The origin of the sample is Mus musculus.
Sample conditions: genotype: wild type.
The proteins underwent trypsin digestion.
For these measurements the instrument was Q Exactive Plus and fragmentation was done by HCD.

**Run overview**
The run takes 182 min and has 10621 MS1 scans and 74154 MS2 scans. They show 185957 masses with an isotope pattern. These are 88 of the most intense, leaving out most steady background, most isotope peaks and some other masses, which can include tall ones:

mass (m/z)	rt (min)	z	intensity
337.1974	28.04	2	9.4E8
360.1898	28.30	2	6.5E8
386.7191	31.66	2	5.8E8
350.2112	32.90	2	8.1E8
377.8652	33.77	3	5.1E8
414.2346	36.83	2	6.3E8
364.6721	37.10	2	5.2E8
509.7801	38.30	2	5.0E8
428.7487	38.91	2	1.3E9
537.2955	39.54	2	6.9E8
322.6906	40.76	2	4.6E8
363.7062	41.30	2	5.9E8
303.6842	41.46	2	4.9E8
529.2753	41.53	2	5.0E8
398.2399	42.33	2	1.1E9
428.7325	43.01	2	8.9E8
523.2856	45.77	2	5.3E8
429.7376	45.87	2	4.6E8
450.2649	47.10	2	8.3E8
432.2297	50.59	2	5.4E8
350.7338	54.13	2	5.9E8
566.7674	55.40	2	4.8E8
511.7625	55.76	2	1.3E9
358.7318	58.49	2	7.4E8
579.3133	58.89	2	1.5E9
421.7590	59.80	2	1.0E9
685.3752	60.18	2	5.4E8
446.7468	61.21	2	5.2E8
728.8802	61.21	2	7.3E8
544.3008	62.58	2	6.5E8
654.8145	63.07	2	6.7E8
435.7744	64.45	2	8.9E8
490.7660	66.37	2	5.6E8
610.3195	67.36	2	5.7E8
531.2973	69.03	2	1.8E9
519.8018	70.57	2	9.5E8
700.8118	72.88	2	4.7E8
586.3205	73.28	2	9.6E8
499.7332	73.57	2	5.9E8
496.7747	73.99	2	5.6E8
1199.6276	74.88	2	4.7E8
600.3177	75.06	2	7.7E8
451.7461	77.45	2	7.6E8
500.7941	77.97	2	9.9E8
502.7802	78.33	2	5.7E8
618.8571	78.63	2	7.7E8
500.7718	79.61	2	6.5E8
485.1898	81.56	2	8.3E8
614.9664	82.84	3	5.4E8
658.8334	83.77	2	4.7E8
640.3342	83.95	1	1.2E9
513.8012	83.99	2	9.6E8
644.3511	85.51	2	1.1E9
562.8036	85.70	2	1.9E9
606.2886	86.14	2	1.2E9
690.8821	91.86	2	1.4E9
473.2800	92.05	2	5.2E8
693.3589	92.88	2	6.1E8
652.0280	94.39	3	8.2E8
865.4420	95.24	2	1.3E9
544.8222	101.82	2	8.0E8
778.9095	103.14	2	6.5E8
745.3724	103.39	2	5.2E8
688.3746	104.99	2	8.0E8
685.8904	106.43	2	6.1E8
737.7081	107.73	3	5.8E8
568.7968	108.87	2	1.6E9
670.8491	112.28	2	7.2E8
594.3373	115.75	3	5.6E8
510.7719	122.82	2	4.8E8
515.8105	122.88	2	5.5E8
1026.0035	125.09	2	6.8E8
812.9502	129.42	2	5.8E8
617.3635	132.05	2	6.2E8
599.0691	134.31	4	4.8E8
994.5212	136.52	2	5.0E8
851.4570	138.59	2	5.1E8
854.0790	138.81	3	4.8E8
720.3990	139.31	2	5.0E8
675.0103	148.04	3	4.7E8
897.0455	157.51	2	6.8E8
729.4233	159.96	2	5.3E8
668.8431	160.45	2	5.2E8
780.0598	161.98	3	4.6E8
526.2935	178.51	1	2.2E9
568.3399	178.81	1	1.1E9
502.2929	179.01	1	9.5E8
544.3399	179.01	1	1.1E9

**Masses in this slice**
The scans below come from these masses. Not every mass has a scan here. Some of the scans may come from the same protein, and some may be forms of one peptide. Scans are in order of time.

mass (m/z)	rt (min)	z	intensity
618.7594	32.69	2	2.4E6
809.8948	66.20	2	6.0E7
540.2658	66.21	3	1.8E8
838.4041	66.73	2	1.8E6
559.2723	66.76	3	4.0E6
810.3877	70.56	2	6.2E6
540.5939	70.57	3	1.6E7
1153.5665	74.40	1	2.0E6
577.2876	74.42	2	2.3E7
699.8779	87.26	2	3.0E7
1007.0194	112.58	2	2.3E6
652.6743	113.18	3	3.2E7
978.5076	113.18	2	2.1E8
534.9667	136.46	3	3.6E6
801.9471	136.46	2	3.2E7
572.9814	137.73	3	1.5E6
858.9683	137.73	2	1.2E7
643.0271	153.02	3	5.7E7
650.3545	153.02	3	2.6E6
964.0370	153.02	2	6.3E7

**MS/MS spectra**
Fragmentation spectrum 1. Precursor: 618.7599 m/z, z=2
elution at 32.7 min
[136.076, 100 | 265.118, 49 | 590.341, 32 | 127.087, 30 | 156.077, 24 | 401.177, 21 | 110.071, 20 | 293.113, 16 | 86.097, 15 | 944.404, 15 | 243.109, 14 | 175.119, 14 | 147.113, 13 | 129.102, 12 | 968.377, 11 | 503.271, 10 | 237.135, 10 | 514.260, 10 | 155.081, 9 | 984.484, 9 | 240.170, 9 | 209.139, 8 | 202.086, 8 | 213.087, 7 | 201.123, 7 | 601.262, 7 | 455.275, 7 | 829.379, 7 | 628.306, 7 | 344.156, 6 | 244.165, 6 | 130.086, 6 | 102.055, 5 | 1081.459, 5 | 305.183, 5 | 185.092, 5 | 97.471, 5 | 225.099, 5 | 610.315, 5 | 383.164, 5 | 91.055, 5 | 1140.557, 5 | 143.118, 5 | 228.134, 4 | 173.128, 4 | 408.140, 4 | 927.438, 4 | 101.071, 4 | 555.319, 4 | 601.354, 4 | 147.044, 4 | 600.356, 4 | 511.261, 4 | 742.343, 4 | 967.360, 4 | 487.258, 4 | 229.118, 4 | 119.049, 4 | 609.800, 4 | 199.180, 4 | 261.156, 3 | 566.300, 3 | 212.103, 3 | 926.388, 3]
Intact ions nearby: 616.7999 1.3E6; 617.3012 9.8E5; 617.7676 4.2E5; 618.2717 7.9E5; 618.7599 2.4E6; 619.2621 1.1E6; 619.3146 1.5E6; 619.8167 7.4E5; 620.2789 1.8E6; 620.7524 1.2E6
Sequence: YEDSNNLGTSH
Conf.: 99%
Alternative assignments: none close
From: Cytochrome b-c1 complex subunit 2, mitochondrial (Uqcrc2, Q9DB77)
Peaks accounted for:
y1: 156.077
y2: 243.109
y3: 344.156
y4: 401.177
y5: 514.260
y6: 628.306
y7: 742.343
y8: 829.379
y9: 944.404
b2: 293.113
b3: 408.140
y2-H2O: 225.099
y4-H2O: 383.164
y9-H2O: 926.388
a2: 265.118
int. NL: 228.134
imm L/I: 86.097
imm E: 102.055
imm H: 110.071
imm Y: 136.076

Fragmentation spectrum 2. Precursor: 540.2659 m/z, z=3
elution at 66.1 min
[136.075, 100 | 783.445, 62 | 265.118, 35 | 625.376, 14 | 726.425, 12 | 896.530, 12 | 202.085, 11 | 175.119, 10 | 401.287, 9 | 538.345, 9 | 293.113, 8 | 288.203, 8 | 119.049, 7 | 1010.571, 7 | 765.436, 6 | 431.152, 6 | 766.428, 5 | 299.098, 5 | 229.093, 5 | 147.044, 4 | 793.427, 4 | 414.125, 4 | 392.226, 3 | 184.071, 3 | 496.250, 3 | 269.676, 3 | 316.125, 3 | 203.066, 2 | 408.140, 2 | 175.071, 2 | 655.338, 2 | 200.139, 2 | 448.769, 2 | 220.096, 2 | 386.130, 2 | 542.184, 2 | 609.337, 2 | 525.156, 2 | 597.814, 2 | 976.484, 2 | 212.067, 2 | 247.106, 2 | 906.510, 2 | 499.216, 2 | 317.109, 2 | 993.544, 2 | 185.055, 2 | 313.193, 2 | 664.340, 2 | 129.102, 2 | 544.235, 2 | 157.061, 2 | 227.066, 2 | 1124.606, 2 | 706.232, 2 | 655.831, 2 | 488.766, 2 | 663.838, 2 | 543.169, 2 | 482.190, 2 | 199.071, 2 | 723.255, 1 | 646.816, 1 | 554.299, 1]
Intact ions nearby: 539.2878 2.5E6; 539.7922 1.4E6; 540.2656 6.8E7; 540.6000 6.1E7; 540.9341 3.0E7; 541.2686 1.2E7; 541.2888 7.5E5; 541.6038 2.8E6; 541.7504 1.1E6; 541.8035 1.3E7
Compared with scan 1, this peptide measures about 382.27 Da heavier. Recurring here: that scan's b2 and b3. Moved by the same mass: that scan's y1 to 538.345 (y4 here), y2 to 625.376 (y5 here), y3 to 726.425 (y6 here), y4 to 783.445 (y7 here), y5 to 896.530 (y8 here).
Sequence: YEDSNNLGTSHLLR
Conf.: 99%
Alternative assignments: none close
From: Cytochrome b-c1 complex subunit 2, mitochondrial (Uqcrc2, Q9DB77)
Peaks accounted for:
y1: 175.119
y2: 288.203
y3: 401.287
y4: 538.345
y4++: 269.676
y5: 625.376
y5++: 313.193
y6: 726.425
y7: 783.445
y7++: 392.226
y8: 896.530
y8++: 448.769
y9: 1010.571
y10: 1124.606
y12++: 663.838
b2: 293.113
b3: 408.140
b6: 723.255
y7-H2O: 765.436
y9-NH3: 993.544
y10-NH3++: 554.299
y11-NH3++: 597.814
b6-NH3: 706.232
a2: 265.118
int. DS-CO: 175.071
int. DS-H2O: 185.055
int. DS: 203.066
int. NN: 229.093
int. DSN-H2O: 299.098
int. SNN: 316.125
int. DSN: 317.109
int. DSNN: 431.152
imm Y: 136.075
y12++ iso1: 664.340

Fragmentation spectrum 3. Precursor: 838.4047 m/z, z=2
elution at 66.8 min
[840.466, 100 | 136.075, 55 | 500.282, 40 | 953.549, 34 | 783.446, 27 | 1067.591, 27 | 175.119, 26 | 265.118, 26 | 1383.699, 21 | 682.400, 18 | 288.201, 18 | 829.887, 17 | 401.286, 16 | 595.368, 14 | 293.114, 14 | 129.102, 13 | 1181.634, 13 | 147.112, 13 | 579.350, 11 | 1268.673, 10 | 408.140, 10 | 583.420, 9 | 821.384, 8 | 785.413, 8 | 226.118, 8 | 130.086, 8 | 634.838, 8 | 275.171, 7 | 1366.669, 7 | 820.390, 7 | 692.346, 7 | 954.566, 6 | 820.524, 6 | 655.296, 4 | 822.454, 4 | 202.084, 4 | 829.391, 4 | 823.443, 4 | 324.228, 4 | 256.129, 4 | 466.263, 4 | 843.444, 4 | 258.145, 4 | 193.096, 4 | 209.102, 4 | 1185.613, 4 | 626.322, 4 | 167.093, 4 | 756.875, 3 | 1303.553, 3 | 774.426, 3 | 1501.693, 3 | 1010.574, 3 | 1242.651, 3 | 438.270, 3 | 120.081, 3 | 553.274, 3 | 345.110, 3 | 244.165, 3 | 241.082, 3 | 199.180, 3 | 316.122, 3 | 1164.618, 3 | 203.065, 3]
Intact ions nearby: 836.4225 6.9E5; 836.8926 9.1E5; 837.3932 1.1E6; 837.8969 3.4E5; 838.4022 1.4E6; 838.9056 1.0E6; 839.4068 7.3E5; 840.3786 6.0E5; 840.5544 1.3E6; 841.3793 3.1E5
Compared with scan 2, this peptide measures about 57.02 Da heavier. Shared peaks include scan 2's b2, b3, y1, y2 and y3. Moved by the same mass: scan 2's y4 to 595.368, y5 to 682.400, y6 to 783.446, y7 to 840.466, y8 to 953.549.
Sequence: YEDSNNLGTSH(cam)LLR
Conf.: 90%
Alternative assignments: none close
From: Cytochrome b-c1 complex subunit 2, mitochondrial (Uqcrc2, Q9DB77)
Peaks accounted for:
y1: 175.119
y2: 288.201
y3: 401.286
y4: 595.368
y5: 682.400
y6: 783.446
y7: 840.466
y8: 953.549
y9: 1067.591
y10: 1181.634
y11: 1268.673
y11++: 634.838
y12: 1383.699
y12++: 692.346
y13++: 756.875
b2: 293.114
b3: 408.140
b13: 1501.693
y7-H2O: 822.454
y7-NH3: 823.443
y10-NH3: 1164.618
y11-NH3++: 626.322
y12-NH3: 1366.669
a2: 265.118
prec-H2O++: 829.391
prec-NH3++: 829.887
int. SN: 202.084
int. DS: 203.065
int. SNN: 316.122
imm Y: 136.075

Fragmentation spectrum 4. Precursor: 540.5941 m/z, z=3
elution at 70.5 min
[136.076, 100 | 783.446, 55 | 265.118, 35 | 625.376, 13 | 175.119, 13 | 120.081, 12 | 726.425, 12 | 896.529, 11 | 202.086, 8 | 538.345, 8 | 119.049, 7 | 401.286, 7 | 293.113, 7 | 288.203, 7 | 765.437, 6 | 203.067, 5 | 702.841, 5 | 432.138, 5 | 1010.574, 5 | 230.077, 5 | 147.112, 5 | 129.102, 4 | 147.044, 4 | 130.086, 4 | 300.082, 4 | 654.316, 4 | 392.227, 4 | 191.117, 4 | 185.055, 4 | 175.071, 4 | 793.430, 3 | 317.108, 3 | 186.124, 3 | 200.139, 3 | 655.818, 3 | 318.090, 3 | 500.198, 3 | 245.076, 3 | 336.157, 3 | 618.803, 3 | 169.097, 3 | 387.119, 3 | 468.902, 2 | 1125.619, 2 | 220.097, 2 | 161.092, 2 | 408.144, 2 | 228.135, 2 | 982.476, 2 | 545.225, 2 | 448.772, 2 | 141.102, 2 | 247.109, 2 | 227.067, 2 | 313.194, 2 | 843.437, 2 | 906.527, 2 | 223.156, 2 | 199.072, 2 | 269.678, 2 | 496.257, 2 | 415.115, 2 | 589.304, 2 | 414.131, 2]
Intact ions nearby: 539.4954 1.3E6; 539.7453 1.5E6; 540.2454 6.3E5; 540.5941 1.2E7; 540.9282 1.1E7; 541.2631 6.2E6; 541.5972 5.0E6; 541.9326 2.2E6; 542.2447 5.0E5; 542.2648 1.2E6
Relative to scan 2, the neutral mass is about 0.98 Da heavier. Shared peaks include scan 2's y5, y5++, y6, y7, y7++, y8, y8++ and y9.
Sequence: YEDSN(deam)NLGTSHLLR
Conf.: 90%
Alternative assignments: none close
From: Cytochrome b-c1 complex subunit 2, mitochondrial (Uqcrc2, Q9DB77)
Peaks accounted for:
y1: 175.119
y2: 288.203
y3: 401.286
y4: 538.345
y4++: 269.678
y5: 625.376
y5++: 313.194
y6: 726.425
y7: 783.446
y7++: 392.227
y8: 896.529
y8++: 448.772
y9: 1010.574
b2: 293.113
b3: 408.144
y7-H2O: 765.437
y12-NH3++: 655.818
a2: 265.118
int. DS-CO: 175.071
int. DS-H2O: 185.055
int. NL-CO: 200.139
int. DS: 203.067
int. ED-H2O: 227.067
int. NL: 228.135
int. N(deam)N: 230.077
int. ED: 245.076
int. DSN(deam)-H2O: 300.082
int. SN(deam)N: 317.108
int. DSN(deam): 318.090
int. DSN(deam)N: 432.138
imm Y: 136.076

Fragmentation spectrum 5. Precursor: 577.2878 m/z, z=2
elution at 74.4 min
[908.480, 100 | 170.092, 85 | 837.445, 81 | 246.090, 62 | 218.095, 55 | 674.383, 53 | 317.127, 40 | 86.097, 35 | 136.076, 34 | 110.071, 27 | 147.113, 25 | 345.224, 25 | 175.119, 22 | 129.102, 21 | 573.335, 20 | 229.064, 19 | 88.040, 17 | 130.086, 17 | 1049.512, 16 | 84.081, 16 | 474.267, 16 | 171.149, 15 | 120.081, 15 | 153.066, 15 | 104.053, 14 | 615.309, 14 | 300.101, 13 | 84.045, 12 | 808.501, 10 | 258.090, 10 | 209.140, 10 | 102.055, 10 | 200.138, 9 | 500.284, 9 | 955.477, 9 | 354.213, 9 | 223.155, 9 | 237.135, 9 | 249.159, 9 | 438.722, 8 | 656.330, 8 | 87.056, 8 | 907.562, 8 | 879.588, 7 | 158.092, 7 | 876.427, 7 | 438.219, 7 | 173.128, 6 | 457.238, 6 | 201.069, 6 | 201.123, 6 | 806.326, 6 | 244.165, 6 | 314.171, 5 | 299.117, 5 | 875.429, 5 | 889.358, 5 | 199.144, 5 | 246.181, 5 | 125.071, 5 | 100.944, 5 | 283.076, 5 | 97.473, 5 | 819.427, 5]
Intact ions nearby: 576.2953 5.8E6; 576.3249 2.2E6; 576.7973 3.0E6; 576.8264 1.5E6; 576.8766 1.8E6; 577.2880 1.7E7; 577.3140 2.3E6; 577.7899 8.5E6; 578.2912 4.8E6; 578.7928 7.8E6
Sequence: NMAYTVEGIR
Conf.: 99%
Alternative assignments: none close
From: Cytochrome b-c1 complex subunit 2, mitochondrial (Uqcrc2, Q9DB77)
Peaks accounted for:
y1: 175.119
y3: 345.224
y4: 474.267
y5: 573.335
y6: 674.383
y7: 837.445
y8: 908.480
b2: 246.090
b3: 317.127
y1-NH3: 158.092
y4-NH3: 457.238
y7-H2O: 819.427
b2-NH3: 229.064
b3-H2O: 299.117
b3-NH3: 300.101
a1: 87.056
a2: 218.095
int. TV-CO: 173.128
int. TV: 201.123
imm E-H2O: 84.045
imm L/I: 86.097
imm E: 102.055
imm M: 104.053
imm Y: 136.076

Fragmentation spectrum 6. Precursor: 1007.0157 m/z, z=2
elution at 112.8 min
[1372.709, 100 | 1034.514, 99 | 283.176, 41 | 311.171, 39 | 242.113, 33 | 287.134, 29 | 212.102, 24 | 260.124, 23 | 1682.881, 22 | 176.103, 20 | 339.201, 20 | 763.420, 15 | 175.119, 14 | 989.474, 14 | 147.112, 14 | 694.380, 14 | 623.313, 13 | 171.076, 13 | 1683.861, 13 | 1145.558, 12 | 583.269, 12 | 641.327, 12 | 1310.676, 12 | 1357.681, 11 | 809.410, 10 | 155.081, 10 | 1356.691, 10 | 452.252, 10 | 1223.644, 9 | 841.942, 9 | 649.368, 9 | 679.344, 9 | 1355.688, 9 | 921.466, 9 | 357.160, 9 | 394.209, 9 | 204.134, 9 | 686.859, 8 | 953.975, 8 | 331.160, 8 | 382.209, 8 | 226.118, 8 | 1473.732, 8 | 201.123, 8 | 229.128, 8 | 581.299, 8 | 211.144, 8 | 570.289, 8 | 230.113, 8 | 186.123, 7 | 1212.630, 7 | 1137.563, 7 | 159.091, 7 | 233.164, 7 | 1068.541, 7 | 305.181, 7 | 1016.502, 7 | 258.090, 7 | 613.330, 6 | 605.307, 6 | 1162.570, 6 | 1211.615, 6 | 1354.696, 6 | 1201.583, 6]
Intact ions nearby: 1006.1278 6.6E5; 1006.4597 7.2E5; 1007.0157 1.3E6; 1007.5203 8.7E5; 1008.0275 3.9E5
Sequence: no reliable match

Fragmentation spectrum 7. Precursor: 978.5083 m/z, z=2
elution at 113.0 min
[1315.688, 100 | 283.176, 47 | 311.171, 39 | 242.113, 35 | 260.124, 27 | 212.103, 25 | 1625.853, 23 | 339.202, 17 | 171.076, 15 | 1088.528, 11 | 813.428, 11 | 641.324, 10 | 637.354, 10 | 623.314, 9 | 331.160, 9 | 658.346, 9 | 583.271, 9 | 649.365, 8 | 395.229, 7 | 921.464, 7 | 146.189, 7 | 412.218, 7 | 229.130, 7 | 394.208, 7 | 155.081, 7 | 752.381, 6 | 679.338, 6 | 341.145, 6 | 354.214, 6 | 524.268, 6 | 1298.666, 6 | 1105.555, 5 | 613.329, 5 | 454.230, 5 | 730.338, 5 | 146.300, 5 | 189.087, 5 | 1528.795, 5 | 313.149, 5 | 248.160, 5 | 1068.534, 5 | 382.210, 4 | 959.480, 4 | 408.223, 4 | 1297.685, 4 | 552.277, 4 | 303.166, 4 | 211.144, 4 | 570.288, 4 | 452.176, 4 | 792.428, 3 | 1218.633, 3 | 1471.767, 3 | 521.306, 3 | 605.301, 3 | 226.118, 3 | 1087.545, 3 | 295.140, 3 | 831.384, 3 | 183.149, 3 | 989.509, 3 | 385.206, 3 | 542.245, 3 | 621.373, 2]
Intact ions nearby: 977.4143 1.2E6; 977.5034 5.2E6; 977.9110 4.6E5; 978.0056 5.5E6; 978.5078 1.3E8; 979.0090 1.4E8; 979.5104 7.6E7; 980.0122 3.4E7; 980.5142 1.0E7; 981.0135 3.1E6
Sequence: TSAAPGGVPLQPQDLEFTK
Conf.: 99%
Alternative assignments: none close
From: Cytochrome b-c1 complex subunit 2, mitochondrial (Uqcrc2, Q9DB77)
Peaks accounted for:
y2: 248.160
y3: 395.229
y4: 524.268
y5: 637.354
y6: 752.381
y9: 1105.555
y10: 1218.633
y11: 1315.688
y11++: 658.346
y13: 1471.767
y14: 1528.795
y15: 1625.853
y15++: 813.428
b2: 189.087
b3: 260.124
b4: 331.160
b8: 641.324
y8-H2O: 959.480
y9-H2O: 1087.545
y9-NH3: 1088.528
y11-H2O: 1297.685
y11-NH3: 1298.666
b2-H2O: 171.076
b3-H2O: 242.113
b4-H2O: 313.149
b8-H2O: 623.314
a4: 303.166
a8: 613.329
int. PG: 155.081
int. PL-CO: 183.149
int. PL: 211.144
int. PGG: 212.103
int. QP: 226.118
int. PGGV: 311.171
int. PLQ: 339.202
int. PQD: 341.145
int. PGGVP: 408.223
int. PQDL: 454.230
int. PGGVPL: 521.306
int. PQDLE: 583.271
int. PLQPQD: 679.338
int. PQDLEF: 730.338

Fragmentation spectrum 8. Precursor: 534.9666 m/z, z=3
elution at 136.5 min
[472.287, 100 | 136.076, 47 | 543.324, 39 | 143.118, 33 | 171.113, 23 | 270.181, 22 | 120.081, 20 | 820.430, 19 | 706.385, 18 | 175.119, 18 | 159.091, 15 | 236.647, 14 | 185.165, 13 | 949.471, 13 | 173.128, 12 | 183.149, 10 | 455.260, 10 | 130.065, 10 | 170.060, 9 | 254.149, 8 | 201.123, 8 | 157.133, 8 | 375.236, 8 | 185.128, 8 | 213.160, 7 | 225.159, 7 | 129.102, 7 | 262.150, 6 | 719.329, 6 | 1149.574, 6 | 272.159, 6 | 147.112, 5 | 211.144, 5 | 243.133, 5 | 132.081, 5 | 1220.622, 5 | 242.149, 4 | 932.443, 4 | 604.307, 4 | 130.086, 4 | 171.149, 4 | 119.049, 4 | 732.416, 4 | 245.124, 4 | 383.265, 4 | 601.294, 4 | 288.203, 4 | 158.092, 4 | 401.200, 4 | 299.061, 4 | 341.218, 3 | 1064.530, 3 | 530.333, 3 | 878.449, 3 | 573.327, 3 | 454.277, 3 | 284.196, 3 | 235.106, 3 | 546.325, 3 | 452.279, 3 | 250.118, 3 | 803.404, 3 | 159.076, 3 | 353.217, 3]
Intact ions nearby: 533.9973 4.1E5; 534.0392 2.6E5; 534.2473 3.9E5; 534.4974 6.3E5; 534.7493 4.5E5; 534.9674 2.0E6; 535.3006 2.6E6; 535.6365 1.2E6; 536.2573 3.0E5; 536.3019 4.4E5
Sequence: GLVIASLENYAPLSR
Conf.: 99%
Alternative assignments: none close
From: Cytochrome b-c1 complex subunit 2, mitochondrial (Uqcrc2, Q9DB77)
Peaks accounted for:
y1: 175.119
y2: 262.150
y3: 375.236
y4: 472.287
y4++: 236.647
y5: 543.324
y6: 706.385
y7: 820.430
y8: 949.471
y11: 1220.622
b2: 171.113
b3: 270.181
b4: 383.265
y1-NH3: 158.092
y2-NH3: 245.124
y4-H2O: 454.277
y4-NH3: 455.260
y7-NH3: 803.404
y8-NH3: 932.443
a2: 143.118
int. IA-CO: 157.133
int. AS: 159.076
int. SL-CO: 173.128
int. PL-CO: 183.149
int. IA: 185.128
int. LV-CO: 185.165
int. SL: 201.123
int. PL: 211.144
int. LV: 213.160
int. YA: 235.106
int. LE: 243.133
int. IAS-H2O: 254.149
int. IAS: 272.159
int. VIA: 284.196
int. ASLE: 401.200
imm Y: 136.076

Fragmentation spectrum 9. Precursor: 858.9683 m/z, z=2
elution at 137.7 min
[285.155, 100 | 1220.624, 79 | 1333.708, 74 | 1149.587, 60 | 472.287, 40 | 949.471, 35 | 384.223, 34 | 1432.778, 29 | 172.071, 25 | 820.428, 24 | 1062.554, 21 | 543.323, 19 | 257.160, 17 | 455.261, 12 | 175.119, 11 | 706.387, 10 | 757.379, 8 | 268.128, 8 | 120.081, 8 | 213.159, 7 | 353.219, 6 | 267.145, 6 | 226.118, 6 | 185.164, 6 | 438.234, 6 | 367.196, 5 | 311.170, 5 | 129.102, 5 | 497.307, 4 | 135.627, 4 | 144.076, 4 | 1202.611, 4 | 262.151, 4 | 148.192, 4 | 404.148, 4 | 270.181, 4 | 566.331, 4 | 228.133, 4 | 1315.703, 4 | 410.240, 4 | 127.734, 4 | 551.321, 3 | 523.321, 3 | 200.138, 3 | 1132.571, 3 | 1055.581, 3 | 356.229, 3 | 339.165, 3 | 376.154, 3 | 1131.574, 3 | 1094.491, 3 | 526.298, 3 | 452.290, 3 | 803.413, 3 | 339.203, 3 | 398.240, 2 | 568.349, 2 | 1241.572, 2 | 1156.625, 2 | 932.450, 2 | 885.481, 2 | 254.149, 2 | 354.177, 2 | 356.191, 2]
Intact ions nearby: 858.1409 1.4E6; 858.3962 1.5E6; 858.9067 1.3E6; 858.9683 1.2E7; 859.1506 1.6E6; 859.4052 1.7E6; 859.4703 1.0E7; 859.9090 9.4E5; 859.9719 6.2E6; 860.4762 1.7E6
Compared with scan 8, this peptide measures about 114.04 Da heavier. Recurring here: that scan's y1, y2, y4, y5, y6, y7, y8 and y11. Moved by the same mass: scan 8's b2 to 285.155 (b3 here), b3 to 384.223 (b4 here), b4 to 497.307 (b5 here).
Sequence: NGLVIASLENYAPLSR
Conf.: 99%
Alternative assignments: none close
From: Cytochrome b-c1 complex subunit 2, mitochondrial (Uqcrc2, Q9DB77)
Peaks accounted for:
y1: 175.119
y2: 262.151
y4: 472.287
y5: 543.323
y6: 706.387
y7: 820.428
y8: 949.471
y9: 1062.554
y10: 1149.587
y11: 1220.624
y12: 1333.708
y13: 1432.778
b2: 172.071
b3: 285.155
b4: 384.223
b5: 497.307
b6: 568.349
y4-NH3: 455.261
y5-NH3: 526.298
y8-NH3: 932.450
y10-H2O: 1131.574
y11-H2O: 1202.611
y12-H2O: 1315.703
b3-H2O: 267.145
b3-NH3: 268.128
b4-NH3: 367.196
b6-NH3: 551.321
a2: 144.076
a3: 257.160
a4: 356.229
int. LV-CO: 185.164
int. LV: 213.159
int. GLV: 270.181
y10-H2O iso1: 1132.571

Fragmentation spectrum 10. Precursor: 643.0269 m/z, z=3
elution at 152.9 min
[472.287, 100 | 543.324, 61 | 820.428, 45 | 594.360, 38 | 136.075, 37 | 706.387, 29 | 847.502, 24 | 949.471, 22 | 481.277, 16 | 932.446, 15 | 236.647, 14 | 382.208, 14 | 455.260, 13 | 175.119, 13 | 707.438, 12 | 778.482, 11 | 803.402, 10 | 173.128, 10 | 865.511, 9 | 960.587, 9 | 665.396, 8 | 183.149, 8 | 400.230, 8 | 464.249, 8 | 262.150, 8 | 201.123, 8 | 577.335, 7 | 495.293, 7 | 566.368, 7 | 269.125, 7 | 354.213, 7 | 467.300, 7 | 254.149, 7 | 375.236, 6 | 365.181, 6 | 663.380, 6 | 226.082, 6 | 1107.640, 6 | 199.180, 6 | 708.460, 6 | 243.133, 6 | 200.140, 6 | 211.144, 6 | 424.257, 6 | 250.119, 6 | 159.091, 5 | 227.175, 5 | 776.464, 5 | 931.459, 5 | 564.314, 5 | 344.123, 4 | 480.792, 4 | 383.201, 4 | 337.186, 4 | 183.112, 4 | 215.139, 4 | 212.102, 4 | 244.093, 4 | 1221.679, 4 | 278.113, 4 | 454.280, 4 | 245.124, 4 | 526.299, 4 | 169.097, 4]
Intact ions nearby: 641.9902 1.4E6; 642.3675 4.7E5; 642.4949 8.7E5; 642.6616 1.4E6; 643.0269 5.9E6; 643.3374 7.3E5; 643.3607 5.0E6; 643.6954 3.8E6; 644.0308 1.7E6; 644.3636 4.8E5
Compared with scan 9, the neutral mass is about 210.14 Da heavier. Shared peaks include scan 9's y1, y2, y4, y5, y6, y7 and y8. Moved by the same mass: that scan's b2 to 382.208 (b4 here), b3 to 495.293 (b5 here), b4 to 594.360 (b6 here), b5 to 707.438 (b7 here), b6 to 778.482 (b8 here).
Sequence: LPNGLVIASLENYAPLSR
Conf.: 99%
Alternative assignments: none close
From: Cytochrome b-c1 complex subunit 2, mitochondrial (Uqcrc2, Q9DB77)
Peaks accounted for:
y1: 175.119
y2: 262.150
y3: 375.236
y4: 472.287
y4++: 236.647
y5: 543.324
y6: 706.387
y7: 820.428
y8: 949.471
b2: 211.144
b4: 382.208
b5: 495.293
b6: 594.360
b7: 707.438
b8: 778.482
b9: 865.511
b11: 1107.640
b12: 1221.679
y2-NH3: 245.124
y4-H2O: 454.280
y4-NH3: 455.260
y5-NH3: 526.299
y7-NH3: 803.402
y8-H2O: 931.459
y8-NH3: 932.446
b4-NH3: 365.181
b6-NH3: 577.335
b9-H2O: 847.502
b10-H2O: 960.587
a2: 183.149
a4: 354.213
a5: 467.300
a6: 566.368
int. AP: 169.097
int. SL-CO: 173.128
int. SL-H2O: 183.112
int. SL: 201.123
int. PN: 212.102
int. LE-CO: 215.139
int. EN-H2O: 226.082
int. LE: 243.133
int. EN: 244.093
int. NY-CO: 250.119
int. PNG: 269.125
int. NY: 278.113
int. PNGLV: 481.277
imm Y: 136.075

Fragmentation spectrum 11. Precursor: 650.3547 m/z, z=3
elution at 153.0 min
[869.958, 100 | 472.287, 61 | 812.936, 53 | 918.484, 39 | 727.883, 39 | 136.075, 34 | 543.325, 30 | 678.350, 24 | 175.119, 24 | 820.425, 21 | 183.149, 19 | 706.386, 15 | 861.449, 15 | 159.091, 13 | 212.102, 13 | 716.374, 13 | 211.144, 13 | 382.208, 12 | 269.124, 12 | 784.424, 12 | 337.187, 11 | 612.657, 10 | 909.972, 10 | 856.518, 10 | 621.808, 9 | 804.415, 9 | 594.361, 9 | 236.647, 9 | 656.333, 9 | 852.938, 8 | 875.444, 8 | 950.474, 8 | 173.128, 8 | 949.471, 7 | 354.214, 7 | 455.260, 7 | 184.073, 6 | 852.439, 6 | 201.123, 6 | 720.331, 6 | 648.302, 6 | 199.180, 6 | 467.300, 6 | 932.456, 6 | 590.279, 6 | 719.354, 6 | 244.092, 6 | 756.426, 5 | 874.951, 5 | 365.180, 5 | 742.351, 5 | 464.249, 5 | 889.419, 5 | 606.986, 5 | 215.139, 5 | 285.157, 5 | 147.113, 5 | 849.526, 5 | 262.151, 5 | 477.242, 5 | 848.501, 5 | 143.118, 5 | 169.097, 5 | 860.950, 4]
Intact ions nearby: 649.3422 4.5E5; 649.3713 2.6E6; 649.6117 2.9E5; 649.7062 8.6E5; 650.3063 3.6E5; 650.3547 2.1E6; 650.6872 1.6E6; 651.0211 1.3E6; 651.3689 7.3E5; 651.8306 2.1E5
Against scan 10, this peptide measures about 21.98 Da heavier. Shared peaks include scan 10's b6, y1, y2, y4, y4++, y5, y6 and y7.
Sequence: LPNGLVIASLENYAPLSR + a sodium ion in place of a proton (+21.982 Da) (site open)
Conf.: 90%
Alternative assignments: none close
From: Cytochrome b-c1 complex subunit 2, mitochondrial (Uqcrc2, Q9DB77)
Peaks accounted for:
y1: 175.119
y2: 262.151
y4: 472.287
y4++: 236.647
y5: 543.325
y6: 706.386
y7: 820.425
y11++: 621.808
y12++: 678.350
y13++: 727.883
y14++: 784.424
y15++: 812.936
y16++: 869.958
y17++: 918.484
y17+++: 612.657
b2: 211.144
b4: 382.208
b6: 594.361
y4-NH3: 455.260
y16-H2O++: 860.950
y16-NH3++: 861.449
y17-NH3++: 909.972
b4-NH3: 365.180
a2: 183.149
a4: 354.214
int. AP: 169.097
int. SL-CO: 173.128
int. SL: 201.123
int. PN: 212.102
int. PNG: 269.124
int. NGL: 285.157
imm Y: 136.075

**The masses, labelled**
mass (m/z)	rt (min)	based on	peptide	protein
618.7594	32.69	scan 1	YEDSNNLGTSH	Uqcrc2
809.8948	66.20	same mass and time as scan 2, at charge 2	YEDSNNLGTSHLLR	Uqcrc2
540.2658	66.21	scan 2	YEDSNNLGTSHLLR	Uqcrc2
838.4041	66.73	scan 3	YEDSNNLGTSH(cam)LLR	Uqcrc2
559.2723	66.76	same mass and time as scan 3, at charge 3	YEDSNNLGTSH(cam)LLR	Uqcrc2
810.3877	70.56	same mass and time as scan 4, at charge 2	YEDSN(deam)NLGTSHLLR	Uqcrc2
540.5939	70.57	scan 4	YEDSN(deam)NLGTSHLLR	Uqcrc2
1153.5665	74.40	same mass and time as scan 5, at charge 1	NMAYTVEGIR	Uqcrc2
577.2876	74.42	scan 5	NMAYTVEGIR	Uqcrc2
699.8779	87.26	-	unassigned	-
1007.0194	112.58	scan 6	unassigned	-
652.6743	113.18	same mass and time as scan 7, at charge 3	TSAAPGGVPLQPQDLEFTK	Uqcrc2
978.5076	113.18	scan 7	TSAAPGGVPLQPQDLEFTK	Uqcrc2
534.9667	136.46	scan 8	GLVIASLENYAPLSR	Uqcrc2
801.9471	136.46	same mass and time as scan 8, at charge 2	GLVIASLENYAPLSR	Uqcrc2
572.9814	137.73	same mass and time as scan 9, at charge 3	NGLVIASLENYAPLSR	Uqcrc2
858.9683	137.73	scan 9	NGLVIASLENYAPLSR	Uqcrc2
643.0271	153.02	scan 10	LPNGLVIASLENYAPLSR	Uqcrc2
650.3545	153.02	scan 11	LPNGLVIASLENYAPLSR with a sodium ion in place of a proton (+21.982 Da); the site is not settled	Uqcrc2
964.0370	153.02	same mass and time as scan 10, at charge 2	LPNGLVIASLENYAPLSR	Uqcrc2

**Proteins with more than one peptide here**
- Scans 1, 2, 3, 4, 5, 7, 8, 9, 10 and 11: 7 peptides of Cytochrome b-c1 complex subunit 2, mitochondrial (Uqcrc2, Q9DB77). These scans cover residues 24-60, 71-84 and 118-127 of its 453 residues.